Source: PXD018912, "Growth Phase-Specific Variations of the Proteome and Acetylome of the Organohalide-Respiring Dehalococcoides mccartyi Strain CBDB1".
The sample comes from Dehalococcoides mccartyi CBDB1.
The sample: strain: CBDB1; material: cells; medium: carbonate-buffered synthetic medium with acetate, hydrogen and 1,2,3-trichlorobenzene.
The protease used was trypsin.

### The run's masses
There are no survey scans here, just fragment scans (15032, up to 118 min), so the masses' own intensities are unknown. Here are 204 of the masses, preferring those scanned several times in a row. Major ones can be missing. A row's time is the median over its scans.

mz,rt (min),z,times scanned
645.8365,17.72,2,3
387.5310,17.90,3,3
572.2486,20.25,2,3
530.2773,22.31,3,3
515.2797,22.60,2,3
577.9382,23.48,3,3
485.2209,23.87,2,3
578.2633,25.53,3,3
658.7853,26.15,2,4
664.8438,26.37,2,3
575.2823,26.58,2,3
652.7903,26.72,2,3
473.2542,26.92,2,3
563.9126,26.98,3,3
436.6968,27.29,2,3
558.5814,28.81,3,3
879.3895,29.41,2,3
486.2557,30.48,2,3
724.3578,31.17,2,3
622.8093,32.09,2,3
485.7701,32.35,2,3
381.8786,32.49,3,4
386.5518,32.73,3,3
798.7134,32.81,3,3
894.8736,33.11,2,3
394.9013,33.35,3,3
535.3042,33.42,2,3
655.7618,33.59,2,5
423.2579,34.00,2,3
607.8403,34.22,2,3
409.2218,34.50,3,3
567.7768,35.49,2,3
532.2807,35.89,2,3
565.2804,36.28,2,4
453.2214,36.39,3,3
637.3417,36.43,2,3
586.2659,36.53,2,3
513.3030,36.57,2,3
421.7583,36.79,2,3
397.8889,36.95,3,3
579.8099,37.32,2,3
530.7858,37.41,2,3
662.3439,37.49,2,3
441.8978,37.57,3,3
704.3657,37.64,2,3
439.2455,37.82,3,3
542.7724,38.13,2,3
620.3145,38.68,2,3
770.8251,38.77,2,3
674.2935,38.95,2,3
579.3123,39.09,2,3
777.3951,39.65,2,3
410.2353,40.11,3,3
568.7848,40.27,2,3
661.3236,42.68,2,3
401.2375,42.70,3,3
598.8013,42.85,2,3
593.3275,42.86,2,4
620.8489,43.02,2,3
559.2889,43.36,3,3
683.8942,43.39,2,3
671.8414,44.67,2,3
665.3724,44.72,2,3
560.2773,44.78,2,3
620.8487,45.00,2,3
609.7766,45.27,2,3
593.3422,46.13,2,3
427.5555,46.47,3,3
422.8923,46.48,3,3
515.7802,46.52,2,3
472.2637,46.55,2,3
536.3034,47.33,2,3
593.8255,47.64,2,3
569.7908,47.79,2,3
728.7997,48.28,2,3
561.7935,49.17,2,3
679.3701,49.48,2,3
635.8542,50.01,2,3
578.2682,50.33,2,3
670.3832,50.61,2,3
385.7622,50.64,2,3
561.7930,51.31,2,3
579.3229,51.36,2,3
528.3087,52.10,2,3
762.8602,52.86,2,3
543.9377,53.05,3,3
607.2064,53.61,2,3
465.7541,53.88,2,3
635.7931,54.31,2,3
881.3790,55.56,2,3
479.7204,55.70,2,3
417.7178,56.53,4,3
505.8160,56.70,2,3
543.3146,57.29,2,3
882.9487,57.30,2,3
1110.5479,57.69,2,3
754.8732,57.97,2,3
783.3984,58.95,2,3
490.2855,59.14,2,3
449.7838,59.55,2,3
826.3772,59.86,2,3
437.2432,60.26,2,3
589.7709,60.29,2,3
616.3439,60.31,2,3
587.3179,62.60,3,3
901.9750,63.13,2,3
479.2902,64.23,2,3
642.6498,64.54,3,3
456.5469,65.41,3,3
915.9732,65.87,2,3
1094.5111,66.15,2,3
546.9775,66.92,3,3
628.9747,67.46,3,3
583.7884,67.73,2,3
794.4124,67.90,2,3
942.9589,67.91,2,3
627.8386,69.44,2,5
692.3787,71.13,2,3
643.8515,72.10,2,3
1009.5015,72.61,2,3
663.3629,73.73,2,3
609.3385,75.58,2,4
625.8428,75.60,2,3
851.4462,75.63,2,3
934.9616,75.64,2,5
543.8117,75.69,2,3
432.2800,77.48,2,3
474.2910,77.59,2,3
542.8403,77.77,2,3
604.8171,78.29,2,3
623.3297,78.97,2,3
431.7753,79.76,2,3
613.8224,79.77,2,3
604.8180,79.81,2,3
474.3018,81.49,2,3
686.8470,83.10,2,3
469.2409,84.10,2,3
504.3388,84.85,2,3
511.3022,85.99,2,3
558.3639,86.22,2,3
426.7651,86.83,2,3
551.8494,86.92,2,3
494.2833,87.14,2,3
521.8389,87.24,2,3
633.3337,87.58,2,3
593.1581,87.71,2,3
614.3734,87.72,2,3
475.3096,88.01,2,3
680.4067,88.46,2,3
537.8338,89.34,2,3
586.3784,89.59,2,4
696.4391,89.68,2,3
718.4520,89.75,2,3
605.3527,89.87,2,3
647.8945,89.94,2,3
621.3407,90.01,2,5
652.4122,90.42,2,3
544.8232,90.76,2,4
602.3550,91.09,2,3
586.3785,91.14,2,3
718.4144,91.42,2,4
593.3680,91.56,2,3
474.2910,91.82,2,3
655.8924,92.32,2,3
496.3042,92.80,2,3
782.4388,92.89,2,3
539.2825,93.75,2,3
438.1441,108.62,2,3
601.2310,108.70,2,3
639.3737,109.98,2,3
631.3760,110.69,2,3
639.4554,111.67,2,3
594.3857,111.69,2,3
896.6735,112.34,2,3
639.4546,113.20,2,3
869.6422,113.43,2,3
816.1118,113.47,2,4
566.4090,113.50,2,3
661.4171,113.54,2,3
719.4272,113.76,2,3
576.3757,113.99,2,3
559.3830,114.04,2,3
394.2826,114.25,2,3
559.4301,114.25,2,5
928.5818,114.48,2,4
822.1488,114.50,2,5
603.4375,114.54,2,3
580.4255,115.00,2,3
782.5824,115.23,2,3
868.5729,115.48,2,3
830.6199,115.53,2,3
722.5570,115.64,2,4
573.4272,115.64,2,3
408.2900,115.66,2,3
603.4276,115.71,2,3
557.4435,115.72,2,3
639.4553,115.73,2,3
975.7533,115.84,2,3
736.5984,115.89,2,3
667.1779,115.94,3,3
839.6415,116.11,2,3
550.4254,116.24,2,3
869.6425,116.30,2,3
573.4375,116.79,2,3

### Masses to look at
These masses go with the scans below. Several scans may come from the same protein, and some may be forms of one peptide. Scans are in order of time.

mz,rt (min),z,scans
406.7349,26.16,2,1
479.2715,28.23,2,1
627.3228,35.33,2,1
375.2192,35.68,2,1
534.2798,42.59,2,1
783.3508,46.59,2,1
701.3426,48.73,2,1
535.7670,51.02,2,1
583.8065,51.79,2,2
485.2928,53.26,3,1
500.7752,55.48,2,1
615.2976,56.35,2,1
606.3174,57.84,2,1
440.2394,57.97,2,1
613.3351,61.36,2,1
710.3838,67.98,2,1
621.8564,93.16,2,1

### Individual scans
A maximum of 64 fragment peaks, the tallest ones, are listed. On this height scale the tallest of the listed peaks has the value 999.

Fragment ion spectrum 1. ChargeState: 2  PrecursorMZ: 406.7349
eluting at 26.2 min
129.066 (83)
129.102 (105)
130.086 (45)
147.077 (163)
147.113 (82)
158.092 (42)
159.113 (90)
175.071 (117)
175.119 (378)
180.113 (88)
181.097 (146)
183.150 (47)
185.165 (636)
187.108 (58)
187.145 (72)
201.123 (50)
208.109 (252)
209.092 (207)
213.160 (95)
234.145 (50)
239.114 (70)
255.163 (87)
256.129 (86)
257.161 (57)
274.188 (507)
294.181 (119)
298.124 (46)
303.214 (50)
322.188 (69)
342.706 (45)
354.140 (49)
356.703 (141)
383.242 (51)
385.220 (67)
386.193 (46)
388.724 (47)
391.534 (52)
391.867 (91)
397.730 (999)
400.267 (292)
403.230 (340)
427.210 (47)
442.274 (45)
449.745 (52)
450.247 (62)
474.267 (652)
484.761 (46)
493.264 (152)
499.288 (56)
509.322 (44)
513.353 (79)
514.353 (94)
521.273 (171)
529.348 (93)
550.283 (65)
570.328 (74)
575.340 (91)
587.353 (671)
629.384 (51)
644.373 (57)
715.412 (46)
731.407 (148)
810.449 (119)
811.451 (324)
Peak annotations:
m/z 175.119: y1
m/z 274.188: y2
m/z 403.230: y3
m/z 474.267: y4
m/z 587.353: y5
m/z 294.181: y5++
m/z 342.706: y6++
m/z 158.092: y1-NH3
m/z 257.161: y2-NH3
m/z 385.220: y3-H2O
m/z 570.328: y5-NH3
m/z 208.109: b2-H2O
m/z 209.092: b2-NH3
m/z 521.273: b5-H2O
m/z 397.730: precursor-H2O++
Candidate: QPLAEVR
Posterior probability: 0.98
Protein: Isoleucine--tRNA ligase (ileS, Q3ZY20)

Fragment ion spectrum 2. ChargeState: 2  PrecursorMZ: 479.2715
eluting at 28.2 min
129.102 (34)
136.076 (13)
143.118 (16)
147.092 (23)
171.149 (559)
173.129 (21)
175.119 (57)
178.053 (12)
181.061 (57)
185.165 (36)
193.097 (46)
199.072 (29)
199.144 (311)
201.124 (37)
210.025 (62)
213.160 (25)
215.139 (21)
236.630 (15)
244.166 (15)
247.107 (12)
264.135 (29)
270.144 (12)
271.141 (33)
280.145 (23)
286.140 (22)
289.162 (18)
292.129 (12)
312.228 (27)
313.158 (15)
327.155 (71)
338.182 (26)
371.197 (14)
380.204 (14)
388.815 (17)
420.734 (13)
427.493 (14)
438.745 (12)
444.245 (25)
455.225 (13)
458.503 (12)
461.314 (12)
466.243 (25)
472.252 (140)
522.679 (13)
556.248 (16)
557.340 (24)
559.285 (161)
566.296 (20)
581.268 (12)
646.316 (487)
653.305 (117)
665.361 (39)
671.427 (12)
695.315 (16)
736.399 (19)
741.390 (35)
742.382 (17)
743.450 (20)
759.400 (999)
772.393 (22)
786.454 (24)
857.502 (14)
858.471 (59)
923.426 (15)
Peak annotations:
m/z 175.119: y1
m/z 472.252: y4
m/z 236.630: y4++
m/z 559.285: y5
m/z 280.145: y5++
m/z 646.316: y6
m/z 759.400: y7
m/z 380.204: y7++
m/z 858.471: y8
m/z 199.144: b2
m/z 312.228: b3
m/z 455.225: y4-NH3
m/z 271.141: y5-H2O++
m/z 741.390: y7-H2O
m/z 371.197: y7-H2O++
m/z 420.734: y8-H2O++
m/z 171.149: a2
m/z 173.129: int LS-CO
m/z 185.165: int VL-CO
m/z 201.124: int LS
m/z 213.160: int VL
Candidate: VVLSSPAER
Posterior probability: 0.99
Protein: Isoleucine--tRNA ligase (ileS, Q3ZY20)

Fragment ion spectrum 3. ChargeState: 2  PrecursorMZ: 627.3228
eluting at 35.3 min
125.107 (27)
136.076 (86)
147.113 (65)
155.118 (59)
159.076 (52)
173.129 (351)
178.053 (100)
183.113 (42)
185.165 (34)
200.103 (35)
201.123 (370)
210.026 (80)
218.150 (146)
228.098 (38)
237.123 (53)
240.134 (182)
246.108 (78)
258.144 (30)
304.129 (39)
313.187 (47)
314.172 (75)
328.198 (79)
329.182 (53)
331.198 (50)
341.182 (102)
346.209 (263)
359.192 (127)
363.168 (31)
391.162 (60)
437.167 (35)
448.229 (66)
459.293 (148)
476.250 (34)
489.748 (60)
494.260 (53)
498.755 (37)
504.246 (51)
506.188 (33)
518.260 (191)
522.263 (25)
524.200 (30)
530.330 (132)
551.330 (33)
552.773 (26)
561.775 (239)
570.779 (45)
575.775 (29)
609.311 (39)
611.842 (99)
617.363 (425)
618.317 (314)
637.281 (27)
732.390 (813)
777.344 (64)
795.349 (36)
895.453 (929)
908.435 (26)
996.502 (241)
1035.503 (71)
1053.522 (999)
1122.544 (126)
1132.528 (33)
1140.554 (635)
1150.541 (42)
Peak annotations:
m/z 147.113: y1
m/z 218.150: y2
m/z 346.209: y3
m/z 459.293: y4
m/z 530.330: y5
m/z 617.363: y6
m/z 732.390: y7
m/z 895.453: y8
m/z 448.229: y8++
m/z 996.502: y9
m/z 498.755: y9++
m/z 1053.522: y10
m/z 1140.554: y11
m/z 570.779: y11++
m/z 201.123: b2
m/z 258.144: b3
m/z 359.192: b4
m/z 637.281: b6
m/z 795.349: b8
m/z 908.435: b9
m/z 328.198: y3-H2O
m/z 329.182: y3-NH3
m/z 489.748: y9-H2O++
m/z 1035.503: y10-H2O
m/z 518.260: y10-H2O++
m/z 1122.544: y11-H2O
m/z 561.775: y11-H2O++
m/z 183.113: b2-H2O
m/z 240.134: b3-H2O
m/z 341.182: b4-H2O
m/z 504.246: b5-H2O
m/z 777.344: b8-H2O
m/z 173.129: a2
m/z 331.198: a4
m/z 618.317: precursor-H2O++
m/z 159.076: int GT
m/z 200.103: int QA
m/z 228.098: int SGT-H2O
m/z 246.108: int SGT
m/z 313.187: int AIQ
m/z 437.167: int GTYD
m/z 136.076: Y immonium
Candidate: LSGTYDSAIQAK
Posterior probability: 0.99
Protein: DegV family protein (degV, A0A916KLX6)

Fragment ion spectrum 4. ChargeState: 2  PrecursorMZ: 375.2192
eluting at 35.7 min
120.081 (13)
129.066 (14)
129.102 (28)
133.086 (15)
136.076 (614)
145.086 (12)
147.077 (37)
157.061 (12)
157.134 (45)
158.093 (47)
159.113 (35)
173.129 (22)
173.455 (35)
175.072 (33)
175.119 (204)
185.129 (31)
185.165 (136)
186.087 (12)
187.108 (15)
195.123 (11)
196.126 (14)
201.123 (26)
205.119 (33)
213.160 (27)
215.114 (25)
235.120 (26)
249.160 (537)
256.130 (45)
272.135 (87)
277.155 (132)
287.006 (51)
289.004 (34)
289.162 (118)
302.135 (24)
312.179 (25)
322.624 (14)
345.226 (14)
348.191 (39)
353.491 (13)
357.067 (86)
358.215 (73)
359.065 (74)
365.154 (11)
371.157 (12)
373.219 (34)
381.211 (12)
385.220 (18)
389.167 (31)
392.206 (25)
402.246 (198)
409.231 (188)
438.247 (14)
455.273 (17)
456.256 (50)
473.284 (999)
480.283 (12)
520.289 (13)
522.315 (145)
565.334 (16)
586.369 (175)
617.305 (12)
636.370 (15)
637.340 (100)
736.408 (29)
Peak annotations:
m/z 175.119: y1
m/z 289.162: y3
m/z 402.246: y4
m/z 473.284: y5
m/z 586.369: y6
m/z 277.155: b2
m/z 348.191: b3
m/z 158.093: y1-NH3
m/z 215.114: y2-NH3
m/z 272.135: y3-NH3
m/z 385.220: y4-NH3
m/z 456.256: y5-NH3
m/z 249.160: a2
m/z 157.134: int LA-CO
m/z 185.129: int LA
m/z 136.076: Y immonium
Candidate: YLALGGR
Posterior probability: 0.99
Protein: DegV family protein (degV, A0A916KLX6)

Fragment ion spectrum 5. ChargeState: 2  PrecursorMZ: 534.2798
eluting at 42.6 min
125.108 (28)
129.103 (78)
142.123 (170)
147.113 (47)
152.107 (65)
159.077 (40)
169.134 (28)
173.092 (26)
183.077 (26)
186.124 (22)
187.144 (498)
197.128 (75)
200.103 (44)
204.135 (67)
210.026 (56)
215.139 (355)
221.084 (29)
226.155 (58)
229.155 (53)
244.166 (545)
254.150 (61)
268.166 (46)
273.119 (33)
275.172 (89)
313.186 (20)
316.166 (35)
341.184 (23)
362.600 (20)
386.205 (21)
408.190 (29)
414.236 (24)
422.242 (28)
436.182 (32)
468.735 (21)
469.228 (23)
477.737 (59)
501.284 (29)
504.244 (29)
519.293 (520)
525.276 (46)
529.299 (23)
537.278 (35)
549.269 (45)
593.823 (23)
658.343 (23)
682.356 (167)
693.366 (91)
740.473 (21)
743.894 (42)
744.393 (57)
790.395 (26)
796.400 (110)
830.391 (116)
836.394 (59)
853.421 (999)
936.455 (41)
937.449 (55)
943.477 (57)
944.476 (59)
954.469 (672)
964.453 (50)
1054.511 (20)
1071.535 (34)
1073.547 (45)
Peak annotations:
m/z 147.113: y1
m/z 204.135: y2
m/z 275.172: y3
m/z 422.242: y4
m/z 519.293: y5
m/z 682.356: y6
m/z 796.400: y7
m/z 853.421: y8
m/z 954.469: y9
m/z 477.737: y9++
m/z 215.139: b2
m/z 386.205: b4
m/z 549.269: b5
m/z 129.103: y1-H2O
m/z 186.124: y2-H2O
m/z 836.394: y8-NH3
m/z 936.455: y9-H2O
m/z 937.449: y9-NH3
m/z 468.735: y9-H2O++
m/z 469.228: y9-NH3++
m/z 197.128: b2-H2O
m/z 254.150: b3-H2O
m/z 187.144: a2
m/z 244.166: a3
m/z 525.276: precursor-H2O++
m/z 159.077: int TG
m/z 273.119: int TGN
m/z 316.166: int PFA
m/z 408.190: int YPF
m/z 436.182: int TGNY
Candidate: ITGNYPFAGK
Posterior probability: 0.99
Protein: Isoleucine--tRNA ligase (ileS, Q3ZY20)

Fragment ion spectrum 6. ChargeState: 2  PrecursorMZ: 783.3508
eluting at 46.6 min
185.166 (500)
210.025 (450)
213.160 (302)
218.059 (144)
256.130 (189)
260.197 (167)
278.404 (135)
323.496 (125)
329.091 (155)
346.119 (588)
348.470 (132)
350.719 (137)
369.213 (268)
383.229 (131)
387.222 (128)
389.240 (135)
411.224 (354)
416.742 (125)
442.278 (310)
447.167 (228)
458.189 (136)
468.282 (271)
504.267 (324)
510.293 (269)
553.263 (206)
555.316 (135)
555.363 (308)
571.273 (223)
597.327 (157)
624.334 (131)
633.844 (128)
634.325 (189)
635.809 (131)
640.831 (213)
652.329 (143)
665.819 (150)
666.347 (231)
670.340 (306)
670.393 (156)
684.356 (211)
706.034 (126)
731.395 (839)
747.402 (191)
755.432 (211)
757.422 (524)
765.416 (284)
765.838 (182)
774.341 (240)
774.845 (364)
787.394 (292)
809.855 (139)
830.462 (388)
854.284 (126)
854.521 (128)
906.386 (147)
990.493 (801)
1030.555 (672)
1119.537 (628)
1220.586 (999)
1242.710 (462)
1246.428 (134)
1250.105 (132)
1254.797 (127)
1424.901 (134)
Peak annotations:
m/z 260.197: y2
m/z 389.240: y3
m/z 504.267: y4
m/z 731.395: y7
m/z 830.462: y8
m/z 990.493: y9
m/z 1119.537: y10
m/z 1220.586: y11
m/z 218.059: b2
m/z 346.119: b3
m/z 447.167: b4
m/z 665.819: y12-H2O++
m/z 329.091: b3-NH3
m/z 774.341: precursor-H2O++
m/z 774.845: precursor-NH3++
Candidate: C[Carbamidomethyl]GQTEC[Carbamidomethyl]VGGIDELK
Posterior probability: 0.99
Protein: Isoleucine--tRNA ligase (ileS, Q3ZY20)

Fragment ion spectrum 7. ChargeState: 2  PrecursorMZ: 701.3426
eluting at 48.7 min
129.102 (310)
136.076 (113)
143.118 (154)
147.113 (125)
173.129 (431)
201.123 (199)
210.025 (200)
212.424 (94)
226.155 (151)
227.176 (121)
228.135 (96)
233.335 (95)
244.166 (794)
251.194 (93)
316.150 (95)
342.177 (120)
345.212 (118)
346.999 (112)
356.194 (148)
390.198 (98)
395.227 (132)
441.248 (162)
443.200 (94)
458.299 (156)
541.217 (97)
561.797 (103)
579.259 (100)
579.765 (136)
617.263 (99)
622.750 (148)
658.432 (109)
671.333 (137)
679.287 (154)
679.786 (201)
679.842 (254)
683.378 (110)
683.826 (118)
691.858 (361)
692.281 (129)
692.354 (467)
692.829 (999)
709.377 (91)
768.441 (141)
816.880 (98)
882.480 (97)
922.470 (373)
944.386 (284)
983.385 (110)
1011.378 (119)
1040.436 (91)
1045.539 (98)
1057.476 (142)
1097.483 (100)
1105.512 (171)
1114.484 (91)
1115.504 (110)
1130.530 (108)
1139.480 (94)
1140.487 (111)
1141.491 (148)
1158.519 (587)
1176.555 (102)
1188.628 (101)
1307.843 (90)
Peak annotations: none made
Candidate: no peptide assigned

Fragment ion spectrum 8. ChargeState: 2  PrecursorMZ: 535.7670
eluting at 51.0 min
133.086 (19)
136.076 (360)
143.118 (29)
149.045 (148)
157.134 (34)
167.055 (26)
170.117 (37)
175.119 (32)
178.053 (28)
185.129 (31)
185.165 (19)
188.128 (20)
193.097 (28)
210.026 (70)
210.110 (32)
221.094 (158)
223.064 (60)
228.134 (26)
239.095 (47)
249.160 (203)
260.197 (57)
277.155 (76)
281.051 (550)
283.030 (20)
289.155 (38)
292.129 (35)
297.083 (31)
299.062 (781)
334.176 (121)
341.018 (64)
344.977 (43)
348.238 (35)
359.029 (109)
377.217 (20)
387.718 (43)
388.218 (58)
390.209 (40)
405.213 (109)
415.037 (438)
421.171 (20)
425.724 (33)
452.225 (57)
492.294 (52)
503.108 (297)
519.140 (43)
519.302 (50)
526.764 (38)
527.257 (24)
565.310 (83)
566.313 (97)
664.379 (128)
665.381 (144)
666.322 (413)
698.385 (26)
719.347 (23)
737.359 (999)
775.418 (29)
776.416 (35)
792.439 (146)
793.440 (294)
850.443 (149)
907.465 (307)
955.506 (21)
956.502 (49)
Peak annotations:
m/z 175.119: y1
m/z 390.209: y3
m/z 666.322: y5
m/z 737.359: y6
m/z 850.443: y7
m/z 425.724: y7++
m/z 907.465: y8
m/z 221.094: b2
m/z 334.176: b3
m/z 405.213: b4
m/z 719.347: y6-H2O
m/z 193.097: a2
m/z 377.217: a4
m/z 526.764: precursor-H2O++
m/z 527.257: precursor-NH3++
m/z 136.076: Y immonium
Candidate: YGIAEFNTR
Posterior probability: 0.99
Protein: Isoleucine--tRNA ligase (ileS, Q3ZY20)

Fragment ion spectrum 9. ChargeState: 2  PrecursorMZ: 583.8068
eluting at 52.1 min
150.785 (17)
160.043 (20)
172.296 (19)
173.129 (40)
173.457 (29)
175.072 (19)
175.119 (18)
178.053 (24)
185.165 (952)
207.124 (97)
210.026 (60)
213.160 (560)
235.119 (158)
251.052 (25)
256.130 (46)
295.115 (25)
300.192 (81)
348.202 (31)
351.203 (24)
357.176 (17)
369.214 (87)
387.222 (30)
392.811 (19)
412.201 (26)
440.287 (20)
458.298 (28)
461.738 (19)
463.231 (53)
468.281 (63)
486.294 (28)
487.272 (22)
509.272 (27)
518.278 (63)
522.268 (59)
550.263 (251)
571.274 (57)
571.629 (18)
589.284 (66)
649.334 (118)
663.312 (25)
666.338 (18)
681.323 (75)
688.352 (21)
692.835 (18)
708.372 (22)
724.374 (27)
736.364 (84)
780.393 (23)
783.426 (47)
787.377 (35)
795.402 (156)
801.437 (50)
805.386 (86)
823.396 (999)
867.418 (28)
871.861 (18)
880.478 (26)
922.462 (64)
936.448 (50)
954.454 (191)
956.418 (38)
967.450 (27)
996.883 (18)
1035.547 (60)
Peak annotations: none made
Candidate: unidentified

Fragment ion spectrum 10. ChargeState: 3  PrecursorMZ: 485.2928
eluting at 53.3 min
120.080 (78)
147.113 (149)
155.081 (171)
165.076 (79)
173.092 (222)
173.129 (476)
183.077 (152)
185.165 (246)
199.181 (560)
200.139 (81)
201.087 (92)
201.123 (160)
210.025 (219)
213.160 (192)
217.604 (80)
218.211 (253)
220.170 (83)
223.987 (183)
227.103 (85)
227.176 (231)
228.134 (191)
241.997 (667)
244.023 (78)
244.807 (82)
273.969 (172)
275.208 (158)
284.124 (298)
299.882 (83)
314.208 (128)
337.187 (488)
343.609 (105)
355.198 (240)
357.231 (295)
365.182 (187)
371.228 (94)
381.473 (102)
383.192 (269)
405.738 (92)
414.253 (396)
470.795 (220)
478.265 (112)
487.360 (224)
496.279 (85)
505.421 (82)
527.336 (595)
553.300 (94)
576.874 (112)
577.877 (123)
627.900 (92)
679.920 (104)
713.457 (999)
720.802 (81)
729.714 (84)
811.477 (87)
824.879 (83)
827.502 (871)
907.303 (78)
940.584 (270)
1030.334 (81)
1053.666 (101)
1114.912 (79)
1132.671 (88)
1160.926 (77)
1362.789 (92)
Peak annotations:
m/z 147.113: y1
m/z 275.208: y2
m/z 487.360: y4
m/z 713.457: y6
m/z 357.231: y6++
m/z 827.502: y7
m/z 414.253: y7++
m/z 940.584: y8
m/z 470.795: y8++
m/z 1053.666: y9
m/z 527.336: y9++
m/z 576.874: y10++
m/z 201.087: b2
m/z 405.738: y7-NH3++
m/z 183.077: b2-H2O
m/z 284.124: b3-H2O
m/z 383.192: b4-H2O
m/z 496.279: b5-H2O
m/z 173.092: a2
m/z 173.129: int TV-CO
m/z 185.165: int VL-CO
m/z 199.181: int LI-CO
m/z 200.139: int IN-CO
m/z 201.123: int TV
m/z 213.160: int VL
m/z 227.103: int PE
m/z 227.176: int LI
m/z 228.134: int IN
m/z 314.208: int TVL
Candidate: EATVLINPEIVKK
Posterior probability: 0.99
Protein: Peptide deformylase (def, Q3ZXA9)

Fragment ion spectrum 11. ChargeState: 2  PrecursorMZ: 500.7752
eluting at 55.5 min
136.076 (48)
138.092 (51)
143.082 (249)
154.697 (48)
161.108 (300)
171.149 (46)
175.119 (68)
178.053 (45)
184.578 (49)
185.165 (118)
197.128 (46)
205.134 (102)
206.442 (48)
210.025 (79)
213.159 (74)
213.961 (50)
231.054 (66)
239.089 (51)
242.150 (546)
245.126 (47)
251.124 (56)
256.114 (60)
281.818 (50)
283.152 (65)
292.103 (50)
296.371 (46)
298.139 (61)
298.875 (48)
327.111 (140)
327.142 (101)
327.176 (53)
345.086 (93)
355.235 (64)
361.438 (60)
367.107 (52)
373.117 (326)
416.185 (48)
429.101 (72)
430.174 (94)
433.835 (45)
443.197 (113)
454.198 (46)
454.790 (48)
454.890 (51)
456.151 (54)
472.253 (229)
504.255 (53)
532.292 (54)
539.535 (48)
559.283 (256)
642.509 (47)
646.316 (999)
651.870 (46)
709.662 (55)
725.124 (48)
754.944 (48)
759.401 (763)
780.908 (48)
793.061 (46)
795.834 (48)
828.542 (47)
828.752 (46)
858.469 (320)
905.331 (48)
Compared with scan 2, the neutral mass is about 43.01 Da heavier. Recurring here: scan 2's y1, y4, y5, y6, y7 and y8. Shifted by that mass: that scan's b2 to 242.150, b3 to 355.235.
Peak annotations:
m/z 175.119: y1
m/z 472.253: y4
m/z 559.283: y5
m/z 646.316: y6
m/z 759.401: y7
m/z 858.469: y8
m/z 143.082: b1
m/z 242.150: b2
m/z 355.235: b3
m/z 185.165: int VL-CO
m/z 213.159: int VL
m/z 298.139: int PAE
Candidate: [Carbamyl]-VVLSSPAER
Posterior probability: 0.80
Protein: Isoleucine--tRNA ligase (ileS, Q3ZY20), if the peptide is right

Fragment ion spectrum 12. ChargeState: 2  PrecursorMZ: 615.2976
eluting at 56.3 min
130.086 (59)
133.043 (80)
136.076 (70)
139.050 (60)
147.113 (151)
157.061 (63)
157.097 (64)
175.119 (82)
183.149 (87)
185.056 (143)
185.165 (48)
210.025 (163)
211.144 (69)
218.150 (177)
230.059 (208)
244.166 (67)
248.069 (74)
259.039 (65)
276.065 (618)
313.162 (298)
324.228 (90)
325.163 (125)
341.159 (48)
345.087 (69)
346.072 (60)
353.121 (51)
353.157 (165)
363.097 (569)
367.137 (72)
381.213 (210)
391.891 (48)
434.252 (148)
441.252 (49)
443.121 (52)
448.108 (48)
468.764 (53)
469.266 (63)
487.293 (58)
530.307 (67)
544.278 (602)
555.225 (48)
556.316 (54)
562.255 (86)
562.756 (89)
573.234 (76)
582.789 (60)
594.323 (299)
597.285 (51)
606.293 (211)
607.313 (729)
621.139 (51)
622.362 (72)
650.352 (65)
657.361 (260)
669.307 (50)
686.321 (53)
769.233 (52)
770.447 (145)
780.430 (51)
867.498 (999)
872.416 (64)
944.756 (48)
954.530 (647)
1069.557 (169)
Peak annotations:
m/z 147.113: y1
m/z 218.150: y2
m/z 381.213: y3
m/z 544.278: y4
m/z 657.361: y5
m/z 770.447: y6
m/z 867.498: y7
m/z 434.252: y7++
m/z 954.530: y8
m/z 1069.557: y9
m/z 276.065: b2
m/z 363.097: b3
m/z 573.234: b5
m/z 686.321: b6
m/z 130.086: y1-NH3
m/z 468.764: y8-H2O++
m/z 345.087: b3-H2O
m/z 555.225: b5-H2O
m/z 133.043: a1
m/z 248.069: a2
m/z 606.293: precursor-H2O++
m/z 183.149: int PL-CO
m/z 211.144: int PL
m/z 324.228: int PLI
m/z 487.293: int PLIY
m/z 650.352: int PLIYY
m/z 136.076: Y immonium
m/z 469.266: y8-H2O++ M+1
Candidate: C[Carbamidomethyl]DSPLIYYAK
Posterior probability: 0.99
Protein: Isoleucine--tRNA ligase (ileS, Q3ZY20)

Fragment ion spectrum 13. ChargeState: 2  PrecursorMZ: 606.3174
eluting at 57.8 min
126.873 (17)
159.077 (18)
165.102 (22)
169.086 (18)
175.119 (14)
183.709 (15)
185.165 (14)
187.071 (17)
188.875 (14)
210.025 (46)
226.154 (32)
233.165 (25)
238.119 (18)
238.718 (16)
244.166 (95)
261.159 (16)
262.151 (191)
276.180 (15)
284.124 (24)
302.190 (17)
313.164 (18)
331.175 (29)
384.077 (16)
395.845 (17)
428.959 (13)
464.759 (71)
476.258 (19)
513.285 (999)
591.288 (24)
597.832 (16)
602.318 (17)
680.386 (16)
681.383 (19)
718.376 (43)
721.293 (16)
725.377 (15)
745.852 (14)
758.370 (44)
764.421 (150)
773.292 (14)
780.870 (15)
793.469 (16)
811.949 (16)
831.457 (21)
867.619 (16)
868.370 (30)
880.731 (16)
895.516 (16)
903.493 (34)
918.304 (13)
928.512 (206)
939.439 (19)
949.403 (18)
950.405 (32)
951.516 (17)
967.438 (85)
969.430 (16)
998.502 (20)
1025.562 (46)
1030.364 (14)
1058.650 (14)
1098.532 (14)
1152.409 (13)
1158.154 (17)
Peak annotations:
m/z 175.119: y1
m/z 262.151: y2
m/z 718.376: y6
m/z 831.457: y7
m/z 928.512: y8
m/z 464.759: y8++
m/z 1025.562: y9
m/z 513.285: y9++
m/z 187.071: b2
m/z 284.124: b3
m/z 159.077: a2
Candidate: DAPPIEVIDSR
Posterior probability: 0.99
Protein: DegV family protein (degV, A0A916KLX6)

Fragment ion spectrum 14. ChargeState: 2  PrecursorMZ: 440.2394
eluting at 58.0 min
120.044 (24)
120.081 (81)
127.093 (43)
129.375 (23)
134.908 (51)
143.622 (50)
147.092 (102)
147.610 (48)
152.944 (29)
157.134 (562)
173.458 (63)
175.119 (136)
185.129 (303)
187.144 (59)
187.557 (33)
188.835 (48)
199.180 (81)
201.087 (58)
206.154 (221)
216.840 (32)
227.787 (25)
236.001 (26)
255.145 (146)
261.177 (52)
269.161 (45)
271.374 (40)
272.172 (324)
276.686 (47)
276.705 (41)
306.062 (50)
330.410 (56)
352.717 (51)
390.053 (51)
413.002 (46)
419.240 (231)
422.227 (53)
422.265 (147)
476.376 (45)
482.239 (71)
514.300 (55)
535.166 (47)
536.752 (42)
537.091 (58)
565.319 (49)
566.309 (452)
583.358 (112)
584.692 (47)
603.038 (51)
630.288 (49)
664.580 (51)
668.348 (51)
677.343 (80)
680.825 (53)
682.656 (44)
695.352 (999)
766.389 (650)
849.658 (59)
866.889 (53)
Peak annotations:
m/z 175.119: y1
m/z 272.172: y2
m/z 419.240: y3
m/z 566.309: y4
m/z 695.352: y5
m/z 766.389: y6
m/z 185.129: b2
m/z 255.145: y2-NH3
m/z 677.343: y5-H2O
m/z 157.134: a2
m/z 201.087: int AE
m/z 120.081: F immonium
Candidate: LAEFFPR
Posterior probability: 0.99
Protein: DegV family protein (degV, A0A916KLX6)

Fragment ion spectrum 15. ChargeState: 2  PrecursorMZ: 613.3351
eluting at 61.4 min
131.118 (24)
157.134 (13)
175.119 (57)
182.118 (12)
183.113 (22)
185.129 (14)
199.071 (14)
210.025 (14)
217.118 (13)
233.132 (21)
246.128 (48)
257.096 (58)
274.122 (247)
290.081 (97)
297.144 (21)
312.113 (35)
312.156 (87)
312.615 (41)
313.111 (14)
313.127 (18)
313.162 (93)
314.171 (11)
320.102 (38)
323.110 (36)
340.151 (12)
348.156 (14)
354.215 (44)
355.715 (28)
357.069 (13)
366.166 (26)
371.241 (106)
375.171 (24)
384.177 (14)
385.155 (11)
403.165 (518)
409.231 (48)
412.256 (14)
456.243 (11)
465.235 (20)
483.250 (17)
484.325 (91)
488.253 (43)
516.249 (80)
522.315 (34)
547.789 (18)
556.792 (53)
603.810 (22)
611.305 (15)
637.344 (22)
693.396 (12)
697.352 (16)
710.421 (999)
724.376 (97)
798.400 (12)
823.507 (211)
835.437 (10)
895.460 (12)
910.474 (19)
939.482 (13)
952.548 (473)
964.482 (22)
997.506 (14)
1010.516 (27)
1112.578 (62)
Peak annotations:
m/z 175.119: y1
m/z 484.325: y4
m/z 710.421: y6
m/z 355.715: y6++
m/z 823.507: y7
m/z 412.256: y7++
m/z 952.548: y8
m/z 1112.578: y9
m/z 556.792: y9++
m/z 274.122: b2
m/z 403.165: b3
m/z 516.249: b4
m/z 693.396: y6-NH3
m/z 547.789: y9-H2O++
m/z 385.155: b3-H2O
m/z 246.128: a2
m/z 375.171: a3
m/z 488.253: a4
m/z 290.081: int C[Carbamidomethyl]E
Candidate: IC[Carbamidomethyl]ELPEPVLR
Posterior probability: 0.99
Protein: Peptide deformylase (def, Q3ZXA9)
Probably mixed in: LAEPAELSQATP (2+, m/z 613.82): b2 185.129, y2 217.118, b3 314.171, b6 611.305, b9 939.482, b10 1010.516

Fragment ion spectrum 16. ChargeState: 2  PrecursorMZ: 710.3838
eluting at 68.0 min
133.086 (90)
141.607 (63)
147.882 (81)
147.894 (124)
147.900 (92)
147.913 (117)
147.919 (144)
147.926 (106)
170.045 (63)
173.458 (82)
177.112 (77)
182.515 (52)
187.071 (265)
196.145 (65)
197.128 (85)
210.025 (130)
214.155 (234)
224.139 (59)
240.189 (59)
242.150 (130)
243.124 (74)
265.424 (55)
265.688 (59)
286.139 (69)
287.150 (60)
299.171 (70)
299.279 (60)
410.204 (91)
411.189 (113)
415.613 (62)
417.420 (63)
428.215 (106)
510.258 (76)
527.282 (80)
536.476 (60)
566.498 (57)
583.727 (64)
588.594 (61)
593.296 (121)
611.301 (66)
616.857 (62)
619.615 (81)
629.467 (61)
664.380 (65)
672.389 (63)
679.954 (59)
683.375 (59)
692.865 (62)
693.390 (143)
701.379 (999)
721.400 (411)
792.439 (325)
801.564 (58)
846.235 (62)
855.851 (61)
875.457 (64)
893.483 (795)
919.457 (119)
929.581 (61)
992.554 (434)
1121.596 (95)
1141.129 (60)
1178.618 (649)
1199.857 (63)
Peak annotations:
m/z 664.380: y5
m/z 721.400: y6
m/z 792.439: y7
m/z 893.483: y8
m/z 992.554: y9
m/z 1121.596: y10
m/z 1178.618: y11
m/z 242.150: b2
m/z 299.171: b3
m/z 428.215: b4
m/z 527.282: b5
m/z 224.139: b2-H2O
m/z 410.204: b4-H2O
m/z 411.189: b4-NH3
m/z 510.258: b5-NH3
m/z 611.301: b6-NH3
m/z 214.155: a2
m/z 701.379: precursor-H2O++
m/z 187.071: int GE
m/z 286.139: int GEV
Candidate: QLGEVTAGTQLFR
Posterior probability: 0.99
Protein: Major facilitator family transporter (cbdbA1621, A0A916NZU5)

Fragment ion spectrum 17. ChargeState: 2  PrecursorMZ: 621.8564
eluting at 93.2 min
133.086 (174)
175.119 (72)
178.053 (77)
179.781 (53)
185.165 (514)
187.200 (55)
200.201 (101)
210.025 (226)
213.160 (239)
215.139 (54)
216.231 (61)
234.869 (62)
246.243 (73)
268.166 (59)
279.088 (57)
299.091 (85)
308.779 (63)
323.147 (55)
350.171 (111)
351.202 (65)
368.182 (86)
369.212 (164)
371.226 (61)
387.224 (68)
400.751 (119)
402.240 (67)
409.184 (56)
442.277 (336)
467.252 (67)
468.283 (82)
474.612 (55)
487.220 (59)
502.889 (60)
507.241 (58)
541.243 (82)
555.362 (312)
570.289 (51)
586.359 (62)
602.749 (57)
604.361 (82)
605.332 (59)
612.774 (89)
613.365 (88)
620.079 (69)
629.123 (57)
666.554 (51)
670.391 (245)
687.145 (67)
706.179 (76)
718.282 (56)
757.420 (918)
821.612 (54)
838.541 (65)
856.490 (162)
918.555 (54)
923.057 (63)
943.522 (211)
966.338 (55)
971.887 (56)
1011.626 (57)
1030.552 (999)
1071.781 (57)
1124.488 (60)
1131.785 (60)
Peak annotations: none made
Candidate: unidentified

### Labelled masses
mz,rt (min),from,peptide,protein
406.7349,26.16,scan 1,QPLAEVR,ileS
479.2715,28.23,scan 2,VVLSSPAER,ileS
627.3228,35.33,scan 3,LSGTYDSAIQAK,degV
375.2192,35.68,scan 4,YLALGGR,degV
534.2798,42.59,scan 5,ITGNYPFAGK,ileS
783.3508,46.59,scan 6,C[Carbamidomethyl]GQTEC[Carbamidomethyl]VGGIDELK,ileS
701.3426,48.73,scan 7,unlabelled,-
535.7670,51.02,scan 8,YGIAEFNTR,ileS
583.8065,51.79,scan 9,unlabelled,-
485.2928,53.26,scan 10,EATVLINPEIVKK,def
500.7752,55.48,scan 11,[Carbamyl]-VVLSSPAER (uncertain),"ileS, if the peptide is right"
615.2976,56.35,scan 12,C[Carbamidomethyl]DSPLIYYAK,ileS
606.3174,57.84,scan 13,DAPPIEVIDSR,degV
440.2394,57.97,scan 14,LAEFFPR,degV
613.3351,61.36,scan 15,IC[Carbamidomethyl]ELPEPVLR,def
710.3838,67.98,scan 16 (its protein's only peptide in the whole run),QLGEVTAGTQLFR,Major facilitator family transporter (A0A916NZU5) (rests on one peptide)
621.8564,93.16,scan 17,unlabelled,-

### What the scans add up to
- Scans 1, 2, 5, 6, 8 and 12: 6 peptides of Isoleucine--tRNA ligase (ileS, Q3ZY20). These scans cover residues 111-119, 380-389, 424-433, 496-509 and 861-876 of its 1014 residues. Scan 11 may belong here too.
- Scans 3, 4, 13 and 14: 4 peptides of DegV family protein (degV, A0A916KLX6). These scans cover residues 92-103, 109-119, 167-173 and 245-251 of its 279 residues.
- Scans 10 and 15: 2 peptides of Peptide deformylase (def, Q3ZXA9). These scans cover residues 6-15 and 68-80 of its 167 residues.